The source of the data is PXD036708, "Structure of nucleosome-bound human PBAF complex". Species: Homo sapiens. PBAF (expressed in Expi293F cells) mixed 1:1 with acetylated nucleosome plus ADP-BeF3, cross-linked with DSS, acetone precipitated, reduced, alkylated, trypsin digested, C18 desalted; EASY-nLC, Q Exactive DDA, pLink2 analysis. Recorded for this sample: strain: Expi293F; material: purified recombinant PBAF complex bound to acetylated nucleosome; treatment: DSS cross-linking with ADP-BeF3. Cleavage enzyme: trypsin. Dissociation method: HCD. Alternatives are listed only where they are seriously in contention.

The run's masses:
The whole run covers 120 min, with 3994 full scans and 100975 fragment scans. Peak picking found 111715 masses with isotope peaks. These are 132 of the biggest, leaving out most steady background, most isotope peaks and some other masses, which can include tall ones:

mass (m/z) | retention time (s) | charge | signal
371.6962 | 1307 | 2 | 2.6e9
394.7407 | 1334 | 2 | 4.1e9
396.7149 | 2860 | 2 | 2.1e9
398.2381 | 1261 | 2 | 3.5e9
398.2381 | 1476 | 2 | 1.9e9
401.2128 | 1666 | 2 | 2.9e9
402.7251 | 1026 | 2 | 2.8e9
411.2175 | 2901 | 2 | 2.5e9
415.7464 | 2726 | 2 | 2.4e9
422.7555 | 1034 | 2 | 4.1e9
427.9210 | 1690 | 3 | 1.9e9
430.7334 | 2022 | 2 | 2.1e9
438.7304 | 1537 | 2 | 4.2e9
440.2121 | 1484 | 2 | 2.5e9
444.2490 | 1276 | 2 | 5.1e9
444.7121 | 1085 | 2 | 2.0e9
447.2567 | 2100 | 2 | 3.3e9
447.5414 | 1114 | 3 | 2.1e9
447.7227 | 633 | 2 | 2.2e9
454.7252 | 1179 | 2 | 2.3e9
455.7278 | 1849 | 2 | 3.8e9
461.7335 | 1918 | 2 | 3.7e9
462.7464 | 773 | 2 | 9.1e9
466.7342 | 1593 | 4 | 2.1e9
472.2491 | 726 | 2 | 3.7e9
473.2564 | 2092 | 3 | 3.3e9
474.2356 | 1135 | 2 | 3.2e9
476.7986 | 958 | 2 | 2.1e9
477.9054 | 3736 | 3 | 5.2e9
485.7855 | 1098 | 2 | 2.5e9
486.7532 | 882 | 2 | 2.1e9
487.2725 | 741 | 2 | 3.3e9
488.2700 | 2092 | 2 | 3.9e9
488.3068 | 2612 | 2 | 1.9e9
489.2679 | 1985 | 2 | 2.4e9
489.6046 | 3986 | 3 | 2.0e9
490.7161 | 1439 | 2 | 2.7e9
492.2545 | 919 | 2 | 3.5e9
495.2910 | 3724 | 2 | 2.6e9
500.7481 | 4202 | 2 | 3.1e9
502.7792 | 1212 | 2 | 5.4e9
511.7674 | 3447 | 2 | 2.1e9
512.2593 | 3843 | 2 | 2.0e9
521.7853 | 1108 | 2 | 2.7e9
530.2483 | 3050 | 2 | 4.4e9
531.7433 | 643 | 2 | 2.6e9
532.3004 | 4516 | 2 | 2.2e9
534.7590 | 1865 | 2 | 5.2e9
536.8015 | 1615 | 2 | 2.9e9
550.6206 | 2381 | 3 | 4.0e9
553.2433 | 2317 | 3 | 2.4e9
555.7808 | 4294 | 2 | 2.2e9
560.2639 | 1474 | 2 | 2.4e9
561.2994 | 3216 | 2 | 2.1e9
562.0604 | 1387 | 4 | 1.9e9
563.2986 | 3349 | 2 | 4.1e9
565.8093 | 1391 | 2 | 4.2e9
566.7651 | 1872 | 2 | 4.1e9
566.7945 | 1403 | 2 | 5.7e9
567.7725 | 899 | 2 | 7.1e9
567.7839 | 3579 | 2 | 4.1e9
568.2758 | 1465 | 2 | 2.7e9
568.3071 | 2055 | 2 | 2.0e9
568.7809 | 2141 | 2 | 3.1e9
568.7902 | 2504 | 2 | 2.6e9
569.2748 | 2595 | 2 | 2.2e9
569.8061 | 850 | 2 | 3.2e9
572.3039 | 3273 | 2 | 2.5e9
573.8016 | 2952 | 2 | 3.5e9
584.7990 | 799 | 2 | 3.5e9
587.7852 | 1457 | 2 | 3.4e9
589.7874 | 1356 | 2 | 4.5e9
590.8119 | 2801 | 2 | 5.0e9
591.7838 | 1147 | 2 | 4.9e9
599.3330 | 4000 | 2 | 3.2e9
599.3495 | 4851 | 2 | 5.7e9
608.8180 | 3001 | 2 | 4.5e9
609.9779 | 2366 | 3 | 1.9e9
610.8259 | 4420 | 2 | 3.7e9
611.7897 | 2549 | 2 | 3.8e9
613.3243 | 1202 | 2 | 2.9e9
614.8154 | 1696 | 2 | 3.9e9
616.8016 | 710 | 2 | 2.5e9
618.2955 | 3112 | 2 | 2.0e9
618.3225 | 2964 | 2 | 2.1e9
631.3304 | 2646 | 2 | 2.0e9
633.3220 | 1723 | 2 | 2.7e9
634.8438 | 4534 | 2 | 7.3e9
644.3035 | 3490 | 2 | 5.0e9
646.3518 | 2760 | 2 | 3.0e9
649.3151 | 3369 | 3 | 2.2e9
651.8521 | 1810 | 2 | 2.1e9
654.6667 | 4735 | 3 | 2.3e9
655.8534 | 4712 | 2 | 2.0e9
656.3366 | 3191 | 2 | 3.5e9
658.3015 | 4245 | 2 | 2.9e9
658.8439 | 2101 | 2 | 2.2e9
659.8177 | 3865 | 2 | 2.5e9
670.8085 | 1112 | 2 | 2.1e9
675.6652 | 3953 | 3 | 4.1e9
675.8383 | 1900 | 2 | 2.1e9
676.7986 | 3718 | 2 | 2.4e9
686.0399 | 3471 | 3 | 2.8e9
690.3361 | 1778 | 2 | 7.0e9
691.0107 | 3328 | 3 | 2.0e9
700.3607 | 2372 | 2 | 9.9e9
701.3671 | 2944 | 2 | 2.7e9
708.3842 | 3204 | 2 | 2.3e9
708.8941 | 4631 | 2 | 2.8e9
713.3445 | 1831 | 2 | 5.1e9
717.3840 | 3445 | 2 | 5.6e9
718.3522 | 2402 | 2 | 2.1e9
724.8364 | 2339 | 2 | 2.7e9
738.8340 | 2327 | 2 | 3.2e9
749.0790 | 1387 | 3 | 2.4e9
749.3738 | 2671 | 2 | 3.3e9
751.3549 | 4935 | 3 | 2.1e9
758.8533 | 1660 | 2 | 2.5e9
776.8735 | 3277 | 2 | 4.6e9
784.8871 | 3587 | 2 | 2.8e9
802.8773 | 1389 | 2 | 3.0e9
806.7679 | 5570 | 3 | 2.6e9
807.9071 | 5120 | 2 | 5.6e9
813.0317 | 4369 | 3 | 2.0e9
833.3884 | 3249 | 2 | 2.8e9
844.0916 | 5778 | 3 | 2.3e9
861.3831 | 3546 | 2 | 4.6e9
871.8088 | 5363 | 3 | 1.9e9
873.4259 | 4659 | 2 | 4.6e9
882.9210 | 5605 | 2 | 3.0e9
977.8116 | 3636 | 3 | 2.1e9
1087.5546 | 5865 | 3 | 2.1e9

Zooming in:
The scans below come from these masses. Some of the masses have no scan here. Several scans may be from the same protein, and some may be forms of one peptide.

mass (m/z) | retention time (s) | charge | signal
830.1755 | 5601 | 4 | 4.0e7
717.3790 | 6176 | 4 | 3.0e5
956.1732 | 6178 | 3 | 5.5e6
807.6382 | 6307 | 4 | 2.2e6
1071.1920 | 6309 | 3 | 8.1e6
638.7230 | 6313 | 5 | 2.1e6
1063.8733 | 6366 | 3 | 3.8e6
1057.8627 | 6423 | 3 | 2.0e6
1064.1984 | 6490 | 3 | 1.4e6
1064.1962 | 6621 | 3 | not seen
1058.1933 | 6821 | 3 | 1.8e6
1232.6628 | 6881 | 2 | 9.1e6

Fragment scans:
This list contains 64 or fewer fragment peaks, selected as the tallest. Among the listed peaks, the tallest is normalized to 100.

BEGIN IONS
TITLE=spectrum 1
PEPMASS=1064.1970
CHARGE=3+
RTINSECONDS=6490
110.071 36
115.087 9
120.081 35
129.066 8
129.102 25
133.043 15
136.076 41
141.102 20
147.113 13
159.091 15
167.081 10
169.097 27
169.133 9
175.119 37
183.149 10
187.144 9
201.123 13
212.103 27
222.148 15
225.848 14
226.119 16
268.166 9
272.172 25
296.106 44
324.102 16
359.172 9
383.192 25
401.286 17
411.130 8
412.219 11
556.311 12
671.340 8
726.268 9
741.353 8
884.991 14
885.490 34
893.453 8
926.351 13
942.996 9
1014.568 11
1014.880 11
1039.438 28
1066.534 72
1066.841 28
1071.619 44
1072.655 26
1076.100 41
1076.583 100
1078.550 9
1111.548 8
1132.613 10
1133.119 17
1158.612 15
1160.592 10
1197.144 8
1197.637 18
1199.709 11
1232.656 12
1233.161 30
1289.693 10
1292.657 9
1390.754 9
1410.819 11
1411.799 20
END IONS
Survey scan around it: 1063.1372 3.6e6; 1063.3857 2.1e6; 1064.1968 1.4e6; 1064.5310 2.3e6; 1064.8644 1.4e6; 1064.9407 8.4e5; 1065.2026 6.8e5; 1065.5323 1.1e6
Potential peptides:
1. C[Carbamidomethyl]YSDSLAEIPAVDPNFPN[Deamidated]KPPLTFDIIR: 80%
2. C[Carbamidomethyl]YSDSLAEIPAVDPN[Deamidated]FPNKPPLTFDIIR: 15%
The site of the modification is ambiguous.
From: Protein polybromo-1 (PBRM1, Q86U86)
Ion assignments for the leading candidate: 120.081 (immonium F); 133.043 (a1); 136.076 (immonium Y); 141.102 (internal-PA-CO); 169.097 (internal-PA); 175.119 (y1); 201.123 (internal-SL); 212.103 (internal-PN); 268.166 (internal-PAV); 296.106 (a2); 324.102 (b2); 359.172 (internal-PNF); 383.192 (internal-PAVD); 401.286 (y3); 411.130 (b3); 556.311 (internal-PPLTF); 671.340 (internal-PPLTFD); 726.268 (b6); 885.490 (y15++); 926.351 (b8); 942.996 (y16++); 1039.438 (b9); 1071.619 (y9); 1076.583 (y19++); 1133.119 (y20++); 1197.637 (y21++); 1199.709 (y10); 1233.161 (y22++); 1289.693 (y23++); 1390.754 (y25++); 1411.799 (y12)

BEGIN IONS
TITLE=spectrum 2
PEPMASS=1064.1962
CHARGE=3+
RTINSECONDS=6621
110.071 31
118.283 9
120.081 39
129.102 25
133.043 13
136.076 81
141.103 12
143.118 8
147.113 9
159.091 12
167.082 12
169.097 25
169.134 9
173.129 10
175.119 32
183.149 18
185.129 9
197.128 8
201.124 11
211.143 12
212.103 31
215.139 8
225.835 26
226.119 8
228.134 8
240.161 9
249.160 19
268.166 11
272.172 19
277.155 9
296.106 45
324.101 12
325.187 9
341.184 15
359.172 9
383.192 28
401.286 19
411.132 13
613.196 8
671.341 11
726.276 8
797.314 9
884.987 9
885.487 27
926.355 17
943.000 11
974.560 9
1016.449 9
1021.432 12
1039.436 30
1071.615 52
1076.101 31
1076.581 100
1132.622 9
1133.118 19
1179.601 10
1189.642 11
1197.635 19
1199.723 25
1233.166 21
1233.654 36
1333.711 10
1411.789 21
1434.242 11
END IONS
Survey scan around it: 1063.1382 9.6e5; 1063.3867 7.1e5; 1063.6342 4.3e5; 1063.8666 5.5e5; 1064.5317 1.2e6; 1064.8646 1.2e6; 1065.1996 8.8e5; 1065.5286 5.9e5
Potential peptides:
1. C[Carbamidomethyl]YSDSLAEIPAVDPNFPN[Deamidated]KPPLTFDIIR: 95%
From: Protein polybromo-1 (PBRM1, Q86U86)
Ion assignments: 120.081 (immonium F); 133.043 (a1); 136.076 (immonium Y); 141.103 (internal-PA-CO); 169.097 (internal-PA); 173.129 (internal-SL-CO); 175.119 (y1); 183.149 (internal-IP-CO); 185.129 (internal-LA); 197.128 (internal-LT-H2O); 201.124 (internal-SL); 211.143 (internal-IP); 212.103 (internal-PN); 215.139 (internal-LT); 268.166 (internal-PAV); 296.106 (a2); 324.101 (b2); 341.184 (internal-PN[Deamidated]K); 359.172 (internal-PNF); 383.192 (internal-PAVD); 401.286 (y3); 411.132 (b3); 613.196 (b5); 671.341 (internal-PPLTFD); 726.276 (b6); 797.314 (b7); 885.487 (y15++); 926.355 (b8); 943.000 (y16++); 974.560 (y8); 1021.432 (b9-H2O); 1039.436 (b9); 1071.615 (y9); 1076.581 (y19++); 1133.118 (y20++); 1197.635 (y21++); 1199.723 (y10); 1233.166 (y22++); 1411.789 (y12); 1434.242 (y26++)

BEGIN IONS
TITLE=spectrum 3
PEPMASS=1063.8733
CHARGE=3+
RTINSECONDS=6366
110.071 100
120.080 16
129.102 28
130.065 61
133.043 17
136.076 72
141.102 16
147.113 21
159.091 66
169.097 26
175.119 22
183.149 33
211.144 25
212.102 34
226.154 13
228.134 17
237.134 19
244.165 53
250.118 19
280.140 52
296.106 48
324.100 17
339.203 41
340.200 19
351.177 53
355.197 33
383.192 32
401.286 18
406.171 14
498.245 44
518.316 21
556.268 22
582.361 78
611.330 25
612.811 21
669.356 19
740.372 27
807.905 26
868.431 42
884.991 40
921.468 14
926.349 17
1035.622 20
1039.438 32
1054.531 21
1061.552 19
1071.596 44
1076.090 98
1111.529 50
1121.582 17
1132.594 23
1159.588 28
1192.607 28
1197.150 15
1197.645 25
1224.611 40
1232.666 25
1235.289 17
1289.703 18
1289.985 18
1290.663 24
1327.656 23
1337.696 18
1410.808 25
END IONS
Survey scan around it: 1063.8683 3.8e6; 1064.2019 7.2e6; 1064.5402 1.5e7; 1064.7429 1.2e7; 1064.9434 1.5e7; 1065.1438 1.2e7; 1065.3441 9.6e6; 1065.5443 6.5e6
Compared with scan 2, this peptide measures about 0.97 Da lighter. Shared peaks include that scan's b2, b8, b9, y1 and y3. Moved by the same mass, divided by the ion's charge: that scan's y12 to 1410.808, y15++ to 884.991, y19++ to 1076.090, y21++ to 1197.150, y22++ to 1232.666.
Potential peptides:
1. C[Carbamidomethyl]YSDSLAEIPAVDPNFPNKPPLTFDIIR: 90%
From: Protein polybromo-1 (PBRM1, Q86U86)
Ion assignments: 120.080 (immonium F); 133.043 (a1); 136.076 (immonium Y); 175.119 (y1); 296.106 (a2); 324.100 (b2); 340.200 (internal-PNK); 383.192 (internal-PAVD); 401.286 (y3); 884.991 (y15++); 926.349 (b8); 1039.438 (b9); 1076.090 (y19++); 1197.150 (y21++); 1197.645 (y21++ isotope); 1232.666 (y22++); 1410.808 (y12)

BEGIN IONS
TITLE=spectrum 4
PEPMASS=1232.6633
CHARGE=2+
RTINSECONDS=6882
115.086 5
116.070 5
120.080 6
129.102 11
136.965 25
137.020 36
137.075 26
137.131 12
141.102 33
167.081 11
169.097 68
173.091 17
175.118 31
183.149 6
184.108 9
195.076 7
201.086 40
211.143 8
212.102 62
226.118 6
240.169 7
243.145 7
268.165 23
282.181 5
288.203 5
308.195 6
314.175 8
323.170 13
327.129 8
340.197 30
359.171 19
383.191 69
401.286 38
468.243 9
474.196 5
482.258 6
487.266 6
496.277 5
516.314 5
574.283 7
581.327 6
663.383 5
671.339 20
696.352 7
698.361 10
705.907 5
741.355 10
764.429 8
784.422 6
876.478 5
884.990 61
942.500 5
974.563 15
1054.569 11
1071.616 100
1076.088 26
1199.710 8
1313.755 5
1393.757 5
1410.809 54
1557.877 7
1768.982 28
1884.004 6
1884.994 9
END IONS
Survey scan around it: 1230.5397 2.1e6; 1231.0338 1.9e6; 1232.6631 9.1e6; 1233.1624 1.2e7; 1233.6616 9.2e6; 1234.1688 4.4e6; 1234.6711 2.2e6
Against scan 3, this peptide measures about 725.29 Da lighter. Shared peaks include that scan's y1, y3, y12, y15++ and y19++.
Potential peptides:
1. AEIPAVDPNFPNKPPLTFDIIR: 99%
From: Protein polybromo-1 (PBRM1, Q86U86)
Ion assignments: 120.080 (immonium F); 141.102 (internal-PA-CO); 169.097 (internal-PA); 173.091 (a2); 175.118 (y1); 183.149 (internal-IP-CO); 184.108 (internal-PN-CO); 201.086 (b2); 211.143 (internal-IP); 212.102 (internal-PN); 243.145 (internal-NK); 268.165 (internal-PAV); 282.181 (internal-IPA); 288.203 (y2); 308.195 (internal-PPL); 327.129 (internal-DPN); 340.197 (internal-PNK); 359.171 (internal-PNF); 383.191 (internal-PAVD); 401.286 (y3); 474.196 (internal-DPNF); 482.258 (b5); 487.266 (internal-FPNK); 516.314 (y4); 574.283 (internal-PLTFD); 581.327 (b6); 663.383 (y5); 671.339 (internal-PPLTFD); 696.352 (b7); 698.361 (internal-PNFPNK); 705.907 (y12++); 764.429 (y6); 876.478 (y15-NH3++); 884.990 (y15++); 942.500 (y16++); 974.563 (y8); 1071.616 (y9); 1076.088 (y19++); 1199.710 (y10); 1313.755 (y11); 1410.809 (y12); 1557.877 (y13); 1768.982 (y15); 1884.004 (y16); 1884.994 (y16 isotope)

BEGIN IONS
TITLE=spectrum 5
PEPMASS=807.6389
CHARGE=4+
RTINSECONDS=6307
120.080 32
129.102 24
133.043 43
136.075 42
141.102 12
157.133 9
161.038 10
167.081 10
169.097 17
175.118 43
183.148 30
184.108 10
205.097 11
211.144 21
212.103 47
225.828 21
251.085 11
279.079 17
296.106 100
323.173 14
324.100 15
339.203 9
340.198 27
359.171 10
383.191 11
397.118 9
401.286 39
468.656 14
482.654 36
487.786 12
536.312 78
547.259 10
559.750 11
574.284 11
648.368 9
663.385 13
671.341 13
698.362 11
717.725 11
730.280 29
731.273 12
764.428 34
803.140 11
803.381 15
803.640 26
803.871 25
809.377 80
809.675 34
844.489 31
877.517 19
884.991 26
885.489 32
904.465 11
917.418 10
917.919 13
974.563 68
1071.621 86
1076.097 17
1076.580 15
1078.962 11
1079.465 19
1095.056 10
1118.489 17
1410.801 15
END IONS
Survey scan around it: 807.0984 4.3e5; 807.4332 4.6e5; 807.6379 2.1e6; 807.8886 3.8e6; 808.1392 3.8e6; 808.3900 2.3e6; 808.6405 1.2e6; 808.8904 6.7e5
Potential peptides:
1. C[Carbamidomethyl]YSDSLAEIPAVDPNFPNKPPLTFDIIR + a calcium ion in place of two protons (+37.947 Da) (site open): 40%
From: Protein polybromo-1 (PBRM1, Q86U86), if the peptide is right
Ion assignments: 120.080 (immonium F); 133.043 (a1); 136.075 (immonium Y); 141.102 (internal-PA-CO); 169.097 (internal-PA); 175.118 (y1); 183.148 (internal-IP-CO); 184.108 (internal-PN-CO); 211.144 (internal-IP); 212.103 (internal-PN); 296.106 (a2); 324.100 (b2); 340.198 (internal-PNK); 359.171 (internal-PNF); 383.191 (internal-PAVD); 401.286 (y3); 487.786 (y8++); 536.312 (y9++); 574.284 (internal-PLTFD); 648.368 (y11-H2O++); 663.385 (y5); 671.341 (internal-PPLTFD); 698.362 (internal-PNFPNK); 717.725 (y19+++); 764.428 (y6); 803.140 (precursor-H2O++++); 803.381 (precursor-NH3++++); 877.517 (y7); 884.991 (y15++); 885.489 (y15++ isotope); 974.563 (y8); 1071.621 (y9); 1078.962 (b19++); 1079.465 (b19++ isotope); 1118.489 (b20-H2O++); 1410.801 (y12)

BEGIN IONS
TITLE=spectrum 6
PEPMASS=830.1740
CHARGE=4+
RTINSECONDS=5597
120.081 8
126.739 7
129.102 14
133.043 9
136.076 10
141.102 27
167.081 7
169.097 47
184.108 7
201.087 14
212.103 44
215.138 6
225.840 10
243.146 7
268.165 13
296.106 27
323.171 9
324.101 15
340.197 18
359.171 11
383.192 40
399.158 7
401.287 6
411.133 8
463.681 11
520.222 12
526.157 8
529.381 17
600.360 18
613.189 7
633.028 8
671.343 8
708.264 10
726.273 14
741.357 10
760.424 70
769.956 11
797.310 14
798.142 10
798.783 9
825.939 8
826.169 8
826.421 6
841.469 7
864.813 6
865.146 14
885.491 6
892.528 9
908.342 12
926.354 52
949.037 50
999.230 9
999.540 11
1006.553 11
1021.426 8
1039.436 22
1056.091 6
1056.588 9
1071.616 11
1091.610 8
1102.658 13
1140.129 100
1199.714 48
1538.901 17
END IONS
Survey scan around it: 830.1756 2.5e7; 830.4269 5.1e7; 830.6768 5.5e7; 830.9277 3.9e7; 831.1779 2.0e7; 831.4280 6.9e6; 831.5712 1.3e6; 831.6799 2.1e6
Compared with scan 3, this peptide measures about 128.07 Da heavier. Shared peaks include that scan's b2, b8 and b9. Moved by the same mass, divided by the ion's charge: that scan's y12 to 1538.901 (y13 here), y15++ to 949.037 (y16++ here), y19++ to 1140.129 (y20++ here).
Potential peptides:
1. C[Carbamidomethyl]YSDSLAEIPAVDPNFPNKPPLTFDIIRK: 99%
From: Protein polybromo-1 (PBRM1, Q86U86)
Ion assignments: 120.081 (immonium F); 129.102 (y1-H2O); 133.043 (a1); 136.076 (immonium Y); 141.102 (internal-PA-CO); 169.097 (internal-PA); 184.108 (internal-PN-CO); 201.087 (internal-AE); 212.103 (internal-PN); 215.138 (internal-LT); 243.146 (internal-NK); 268.165 (internal-PAV); 296.106 (a2); 324.101 (b2); 340.197 (internal-PNK); 359.171 (internal-PNF); 383.192 (internal-PAVD); 411.133 (b3); 526.157 (b4); 529.381 (y4); 600.360 (y10++); 613.189 (b5); 633.028 (y16+++); 671.343 (internal-PPLTFD); 708.264 (b6-H2O); 726.273 (b6); 760.424 (y20+++); 769.956 (y13++); 797.310 (b7); 864.813 (y23+++); 865.146 (y23+++ isotope); 892.528 (y7); 908.342 (b8-H2O); 926.354 (b8); 949.037 (y16++); 1006.553 (y17++); 1021.426 (b9-H2O); 1039.436 (b9); 1056.091 (y18++); 1056.588 (y18++ isotope); 1091.610 (y19++); 1102.658 (y9); 1140.129 (y20++); 1199.714 (y10); 1538.901 (y13)

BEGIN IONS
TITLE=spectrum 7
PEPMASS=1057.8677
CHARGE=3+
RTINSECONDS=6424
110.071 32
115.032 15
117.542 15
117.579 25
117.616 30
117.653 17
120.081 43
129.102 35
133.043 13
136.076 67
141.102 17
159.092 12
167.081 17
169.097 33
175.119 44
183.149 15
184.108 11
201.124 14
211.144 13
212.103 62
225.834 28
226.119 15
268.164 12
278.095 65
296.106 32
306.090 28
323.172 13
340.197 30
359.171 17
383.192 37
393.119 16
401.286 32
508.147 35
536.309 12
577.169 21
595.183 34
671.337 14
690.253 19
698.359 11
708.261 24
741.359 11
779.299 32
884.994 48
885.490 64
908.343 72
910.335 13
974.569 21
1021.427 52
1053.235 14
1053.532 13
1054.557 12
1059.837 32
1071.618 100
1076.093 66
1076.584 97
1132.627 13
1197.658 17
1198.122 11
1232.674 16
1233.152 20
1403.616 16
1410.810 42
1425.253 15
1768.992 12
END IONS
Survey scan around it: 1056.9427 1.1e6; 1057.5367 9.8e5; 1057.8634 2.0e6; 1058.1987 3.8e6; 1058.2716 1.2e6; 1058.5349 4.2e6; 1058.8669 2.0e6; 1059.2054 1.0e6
Potential peptides:
1. C[Carbamidomethyl]YSD[Dehydrated]SLAEIPAVDPNFPNKPPLTFDIIR: 15%
2. C[Carbamidomethyl]YS[Dehydrated]DSLAEIPAVDPNFPNKPPLTFDIIR: 15%
3. C[Carbamidomethyl]YSDS[Dehydrated]LAEIPAVDPNFPNKPPLTFDIIR: 10%
The site of the modification is ambiguous.
From: Protein polybromo-1 (PBRM1, Q86U86), if the peptide is right
Ion assignments for the leading candidate: 120.081 (immonium F); 133.043 (a1); 136.076 (immonium Y); 141.102 (internal-PA-CO); 169.097 (internal-PA); 175.119 (y1); 183.149 (internal-IP-CO); 184.108 (internal-PN-CO); 201.124 (internal-SL); 211.144 (internal-IP); 212.103 (internal-PN); 268.164 (internal-PAV); 296.106 (a2); 306.090 (b2-H2O); 340.197 (internal-PNK); 359.171 (internal-PNF); 383.192 (internal-PAVD); 393.119 (b3-H2O); 401.286 (y3); 508.147 (b4); 536.309 (y9++); 577.169 (b5-H2O); 595.183 (b5); 671.337 (internal-PPLTFD); 690.253 (b6-H2O); 698.359 (internal-PNFPNK); 708.261 (b6); 779.299 (b7); 884.994 (y15++); 885.490 (y15++ isotope); 908.343 (b8); 974.569 (y8); 1021.427 (b9); 1071.618 (y9); 1076.093 (y19++); 1132.627 (y20++); 1232.674 (y22++); 1403.616 (b13); 1410.810 (y12); 1768.992 (y15)

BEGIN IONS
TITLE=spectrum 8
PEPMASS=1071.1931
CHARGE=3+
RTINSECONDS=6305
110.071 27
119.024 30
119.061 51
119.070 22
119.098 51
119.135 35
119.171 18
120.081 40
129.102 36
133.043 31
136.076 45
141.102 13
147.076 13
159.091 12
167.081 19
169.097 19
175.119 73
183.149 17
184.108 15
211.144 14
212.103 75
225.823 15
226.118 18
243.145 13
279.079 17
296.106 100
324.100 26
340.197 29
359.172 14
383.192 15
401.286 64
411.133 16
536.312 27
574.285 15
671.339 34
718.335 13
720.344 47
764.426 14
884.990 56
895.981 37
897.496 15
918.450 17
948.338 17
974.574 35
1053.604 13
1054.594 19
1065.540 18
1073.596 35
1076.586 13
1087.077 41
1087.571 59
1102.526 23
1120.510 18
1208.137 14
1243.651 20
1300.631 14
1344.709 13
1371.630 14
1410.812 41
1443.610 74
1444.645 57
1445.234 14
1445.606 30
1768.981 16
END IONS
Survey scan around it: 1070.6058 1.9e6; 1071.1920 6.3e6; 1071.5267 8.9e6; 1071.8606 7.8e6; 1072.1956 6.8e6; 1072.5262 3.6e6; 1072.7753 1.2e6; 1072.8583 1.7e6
Potential peptides:
1. C[Carbamidomethyl]YSDSLAEIPAVDPNFPNKPPLTFDIIR with a sodium ion in place of a proton (+21.982 Da); the site is not settled: 40%
From: Protein polybromo-1 (PBRM1, Q86U86), if the peptide is right
Ion assignments: 120.081 (immonium F); 133.043 (a1); 136.076 (immonium Y); 141.102 (internal-PA-CO); 169.097 (internal-PA); 175.119 (y1); 183.149 (internal-IP-CO); 184.108 (internal-PN-CO); 211.144 (internal-IP); 212.103 (internal-PN); 243.145 (internal-NK); 296.106 (a2); 324.100 (b2); 340.197 (internal-PNK); 359.172 (internal-PNF); 401.286 (y3); 411.133 (b3); 536.312 (y9++); 574.285 (internal-PLTFD); 671.339 (internal-PPLTFD); 764.426 (y6); 884.990 (y15++); 974.574 (y8); 1053.604 (y9-H2O); 1054.594 (y9-NH3); 1087.077 (y19++); 1087.571 (y19++ isotope); 1208.137 (y21++); 1243.651 (y22++); 1410.812 (y12); 1443.610 (b13); 1768.981 (y15)

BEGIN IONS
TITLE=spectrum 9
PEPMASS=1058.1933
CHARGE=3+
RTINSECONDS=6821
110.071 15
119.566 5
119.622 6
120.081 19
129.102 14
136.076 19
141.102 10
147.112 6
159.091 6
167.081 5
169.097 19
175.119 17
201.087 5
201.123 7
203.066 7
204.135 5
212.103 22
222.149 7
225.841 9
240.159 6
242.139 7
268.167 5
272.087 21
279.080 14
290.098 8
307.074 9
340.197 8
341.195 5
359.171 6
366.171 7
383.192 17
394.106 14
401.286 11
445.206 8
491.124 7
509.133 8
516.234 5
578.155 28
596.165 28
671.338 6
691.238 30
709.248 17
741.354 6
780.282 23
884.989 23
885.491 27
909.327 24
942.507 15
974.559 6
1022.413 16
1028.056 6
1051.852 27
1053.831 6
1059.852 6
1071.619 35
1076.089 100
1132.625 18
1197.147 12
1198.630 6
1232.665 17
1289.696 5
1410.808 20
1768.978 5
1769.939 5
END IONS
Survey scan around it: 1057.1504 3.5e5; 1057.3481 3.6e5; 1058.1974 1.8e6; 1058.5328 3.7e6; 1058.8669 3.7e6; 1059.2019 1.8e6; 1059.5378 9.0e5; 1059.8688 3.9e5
Against scan 3, the neutral mass is about 17.04 Da lighter. The peaks in common include that scan's y1, y3, y12, y15++, y19++, y21++ and y22++. Shifted by that mass: that scan's b8 to 909.327, b9 to 1022.413.
Potential peptides:
1. C[Pyro-carbamidomethyl]YSDSLAEIPAVDPNFPNKPPLTFDIIR: 75%
From: Protein polybromo-1 (PBRM1, Q86U86), if the peptide is right
Ion assignments: 120.081 (immonium F); 136.076 (immonium Y); 141.102 (internal-PA-CO); 169.097 (internal-PA); 175.119 (y1); 201.087 (internal-AE); 201.123 (internal-SL); 203.066 (internal-SD); 212.103 (internal-PN); 268.167 (internal-PAV); 272.087 (internal-SDS-H2O); 279.080 (a2); 290.098 (internal-SDS); 307.074 (b2); 340.197 (internal-PNK); 359.171 (internal-PNF); 383.192 (internal-PAVD); 394.106 (b3); 401.286 (y3); 491.124 (b4-H2O); 509.133 (b4); 578.155 (b5-H2O); 596.165 (b5); 671.338 (internal-PPLTFD); 691.238 (b6-H2O); 709.248 (b6); 780.282 (b7); 884.989 (y15++); 885.491 (y15++ isotope); 909.327 (b8); 942.507 (y16++); 974.559 (y8); 1022.413 (b9); 1071.619 (y9); 1076.089 (y19++); 1132.625 (y20++); 1197.147 (y21++); 1232.665 (y22++); 1410.808 (y12); 1768.978 (y15)

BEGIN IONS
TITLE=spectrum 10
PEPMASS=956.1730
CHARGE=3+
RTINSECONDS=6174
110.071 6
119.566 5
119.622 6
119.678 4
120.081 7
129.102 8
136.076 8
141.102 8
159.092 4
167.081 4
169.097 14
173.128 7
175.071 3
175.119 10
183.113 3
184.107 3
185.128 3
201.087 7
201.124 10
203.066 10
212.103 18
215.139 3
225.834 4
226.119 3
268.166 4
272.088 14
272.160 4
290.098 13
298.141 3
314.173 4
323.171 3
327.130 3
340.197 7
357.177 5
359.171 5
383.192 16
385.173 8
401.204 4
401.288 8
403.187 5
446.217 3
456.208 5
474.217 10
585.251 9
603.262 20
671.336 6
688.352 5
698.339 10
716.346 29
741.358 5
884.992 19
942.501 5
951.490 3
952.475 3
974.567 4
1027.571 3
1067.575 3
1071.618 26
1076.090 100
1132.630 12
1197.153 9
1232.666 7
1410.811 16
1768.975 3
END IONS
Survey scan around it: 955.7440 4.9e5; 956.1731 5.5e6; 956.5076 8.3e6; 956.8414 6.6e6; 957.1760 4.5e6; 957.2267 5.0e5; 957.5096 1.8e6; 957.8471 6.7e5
Compared with scan 3, the neutral mass is about 323.10 Da lighter. Recurring here: scan 3's y1, y3, y12, y15++, y19++, y21++ and y22++. Moved by the same mass: scan 3's b8 to 603.262 (b6 here), b9 to 716.346 (b7 here).
Potential peptides:
1. SDSLAEIPAVDPNFPNKPPLTFDIIR: 99%
From: Protein polybromo-1 (PBRM1, Q86U86)
Ion assignments: 120.081 (immonium F); 141.102 (internal-PA-CO); 169.097 (internal-PA); 173.128 (internal-SL-CO); 175.071 (a2); 175.119 (y1); 183.113 (internal-SL-H2O); 184.107 (internal-PN-CO); 185.128 (internal-LA); 201.087 (internal-AE); 201.124 (internal-SL); 203.066 (b2); 212.103 (internal-PN); 215.139 (internal-LT); 268.166 (internal-PAV); 272.088 (b3-H2O); 272.160 (internal-SLA); 290.098 (b3); 314.173 (internal-LAE); 327.130 (internal-DPN); 340.197 (internal-PNK); 359.171 (internal-PNF); 383.192 (internal-PAVD); 385.173 (b4-H2O); 401.204 (internal-SLAE); 401.288 (y3); 403.187 (b4); 456.208 (b5-H2O); 474.217 (b5); 585.251 (b6-H2O); 603.262 (b6); 671.336 (internal-PPLTFD); 688.352 (a7); 698.339 (b7-H2O); 716.346 (b7); 884.992 (y15++); 942.501 (y16++); 974.567 (y8); 1027.571 (y18++); 1067.575 (y19-NH3++); 1071.618 (y9); 1076.090 (y19++); 1132.630 (y20++); 1197.153 (y21++); 1232.666 (y22++); 1410.811 (y12); 1768.975 (y15)

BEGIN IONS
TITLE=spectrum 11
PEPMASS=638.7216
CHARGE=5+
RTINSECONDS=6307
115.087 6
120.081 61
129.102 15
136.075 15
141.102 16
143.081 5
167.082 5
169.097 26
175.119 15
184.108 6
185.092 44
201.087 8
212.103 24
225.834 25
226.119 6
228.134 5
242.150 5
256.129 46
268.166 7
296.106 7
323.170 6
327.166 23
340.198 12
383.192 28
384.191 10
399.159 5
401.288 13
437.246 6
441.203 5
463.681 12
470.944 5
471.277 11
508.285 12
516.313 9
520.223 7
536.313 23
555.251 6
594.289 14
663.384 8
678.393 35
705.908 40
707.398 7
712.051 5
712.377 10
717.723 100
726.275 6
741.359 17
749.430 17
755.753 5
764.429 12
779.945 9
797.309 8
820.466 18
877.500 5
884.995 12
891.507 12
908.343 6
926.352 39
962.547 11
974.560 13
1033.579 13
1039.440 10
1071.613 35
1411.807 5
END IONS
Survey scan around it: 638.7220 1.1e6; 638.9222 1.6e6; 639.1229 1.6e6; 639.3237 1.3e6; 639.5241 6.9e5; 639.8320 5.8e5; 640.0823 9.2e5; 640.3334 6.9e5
The same neutral mass as scan 3, in a different charge state. The peaks in common include that scan's b8, b9, y1, y3 and y15++.
Potential peptides:
1. C[Carbamidomethyl]YSDSLAEIPAVDPNFPNKPPLTFDIIR: 99%
From: Protein polybromo-1 (PBRM1, Q86U86)
Ion assignments: 120.081 (immonium F); 136.075 (immonium Y); 141.102 (internal-PA-CO); 169.097 (internal-PA); 175.119 (y1); 184.108 (internal-PN-CO); 201.087 (internal-AE); 212.103 (internal-PN); 268.166 (internal-PAV); 296.106 (a2); 340.198 (internal-PNK); 383.192 (internal-PAVD); 401.288 (y3); 470.944 (y12+++); 516.313 (y4); 536.313 (y9++); 594.289 (internal-PAVDPN); 663.384 (y5); 705.908 (y12++); 717.723 (y19+++); 726.275 (b6); 764.429 (y6); 797.309 (b7); 877.500 (y7); 884.995 (y15++); 908.343 (b8-H2O); 926.352 (b8); 974.560 (y8); 1039.440 (b9); 1071.613 (y9)

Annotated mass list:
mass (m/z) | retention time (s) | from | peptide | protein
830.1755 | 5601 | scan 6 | C[Carbamidomethyl]YSDSLAEIPAVDPNFPNKPPLTFDIIRK | PBRM1
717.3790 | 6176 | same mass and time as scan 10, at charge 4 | SDSLAEIPAVDPNFPNKPPLTFDIIR | PBRM1
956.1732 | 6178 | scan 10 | SDSLAEIPAVDPNFPNKPPLTFDIIR | PBRM1
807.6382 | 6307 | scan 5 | C[Carbamidomethyl]YSDSLAEIPAVDPNFPNKPPLTFDIIR + a calcium ion in place of two protons (+37.947 Da) (site open) (only a guess) | PBRM1, if the peptide is right
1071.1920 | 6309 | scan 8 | C[Carbamidomethyl]YSDSLAEIPAVDPNFPNKPPLTFDIIR + a sodium ion in place of a proton (+21.982 Da) (site open) (only a guess) | PBRM1, if the peptide is right
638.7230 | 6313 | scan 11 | C[Carbamidomethyl]YSDSLAEIPAVDPNFPNKPPLTFDIIR | PBRM1
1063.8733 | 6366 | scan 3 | C[Carbamidomethyl]YSDSLAEIPAVDPNFPNKPPLTFDIIR | PBRM1
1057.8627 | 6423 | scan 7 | C[Carbamidomethyl]YSD[Dehydrated]SLAEIPAVDPNFPNKPPLTFDIIR (only a guess) | PBRM1, if the peptide is right
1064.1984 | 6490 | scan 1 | C[Carbamidomethyl]YSDSLAEIPAVDPNFPN[Deamidated]KPPLTFDIIR (site uncertain) | PBRM1
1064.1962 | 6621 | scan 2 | C[Carbamidomethyl]YSDSLAEIPAVDPNFPN[Deamidated]KPPLTFDIIR | PBRM1
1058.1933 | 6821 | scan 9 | C[Pyro-carbamidomethyl]YSDSLAEIPAVDPNFPNKPPLTFDIIR (uncertain) | PBRM1, if the peptide is right
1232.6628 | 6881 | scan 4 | AEIPAVDPNFPNKPPLTFDIIR | PBRM1

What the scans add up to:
- Scans 1, 2, 3, 4, 6, 10 and 11: 4 peptides of Protein polybromo-1 (PBRM1, Q86U86). These scans cover residues 799-827 of its 1689 residues. Scans 5, 7, 8 and 9 may belong here too.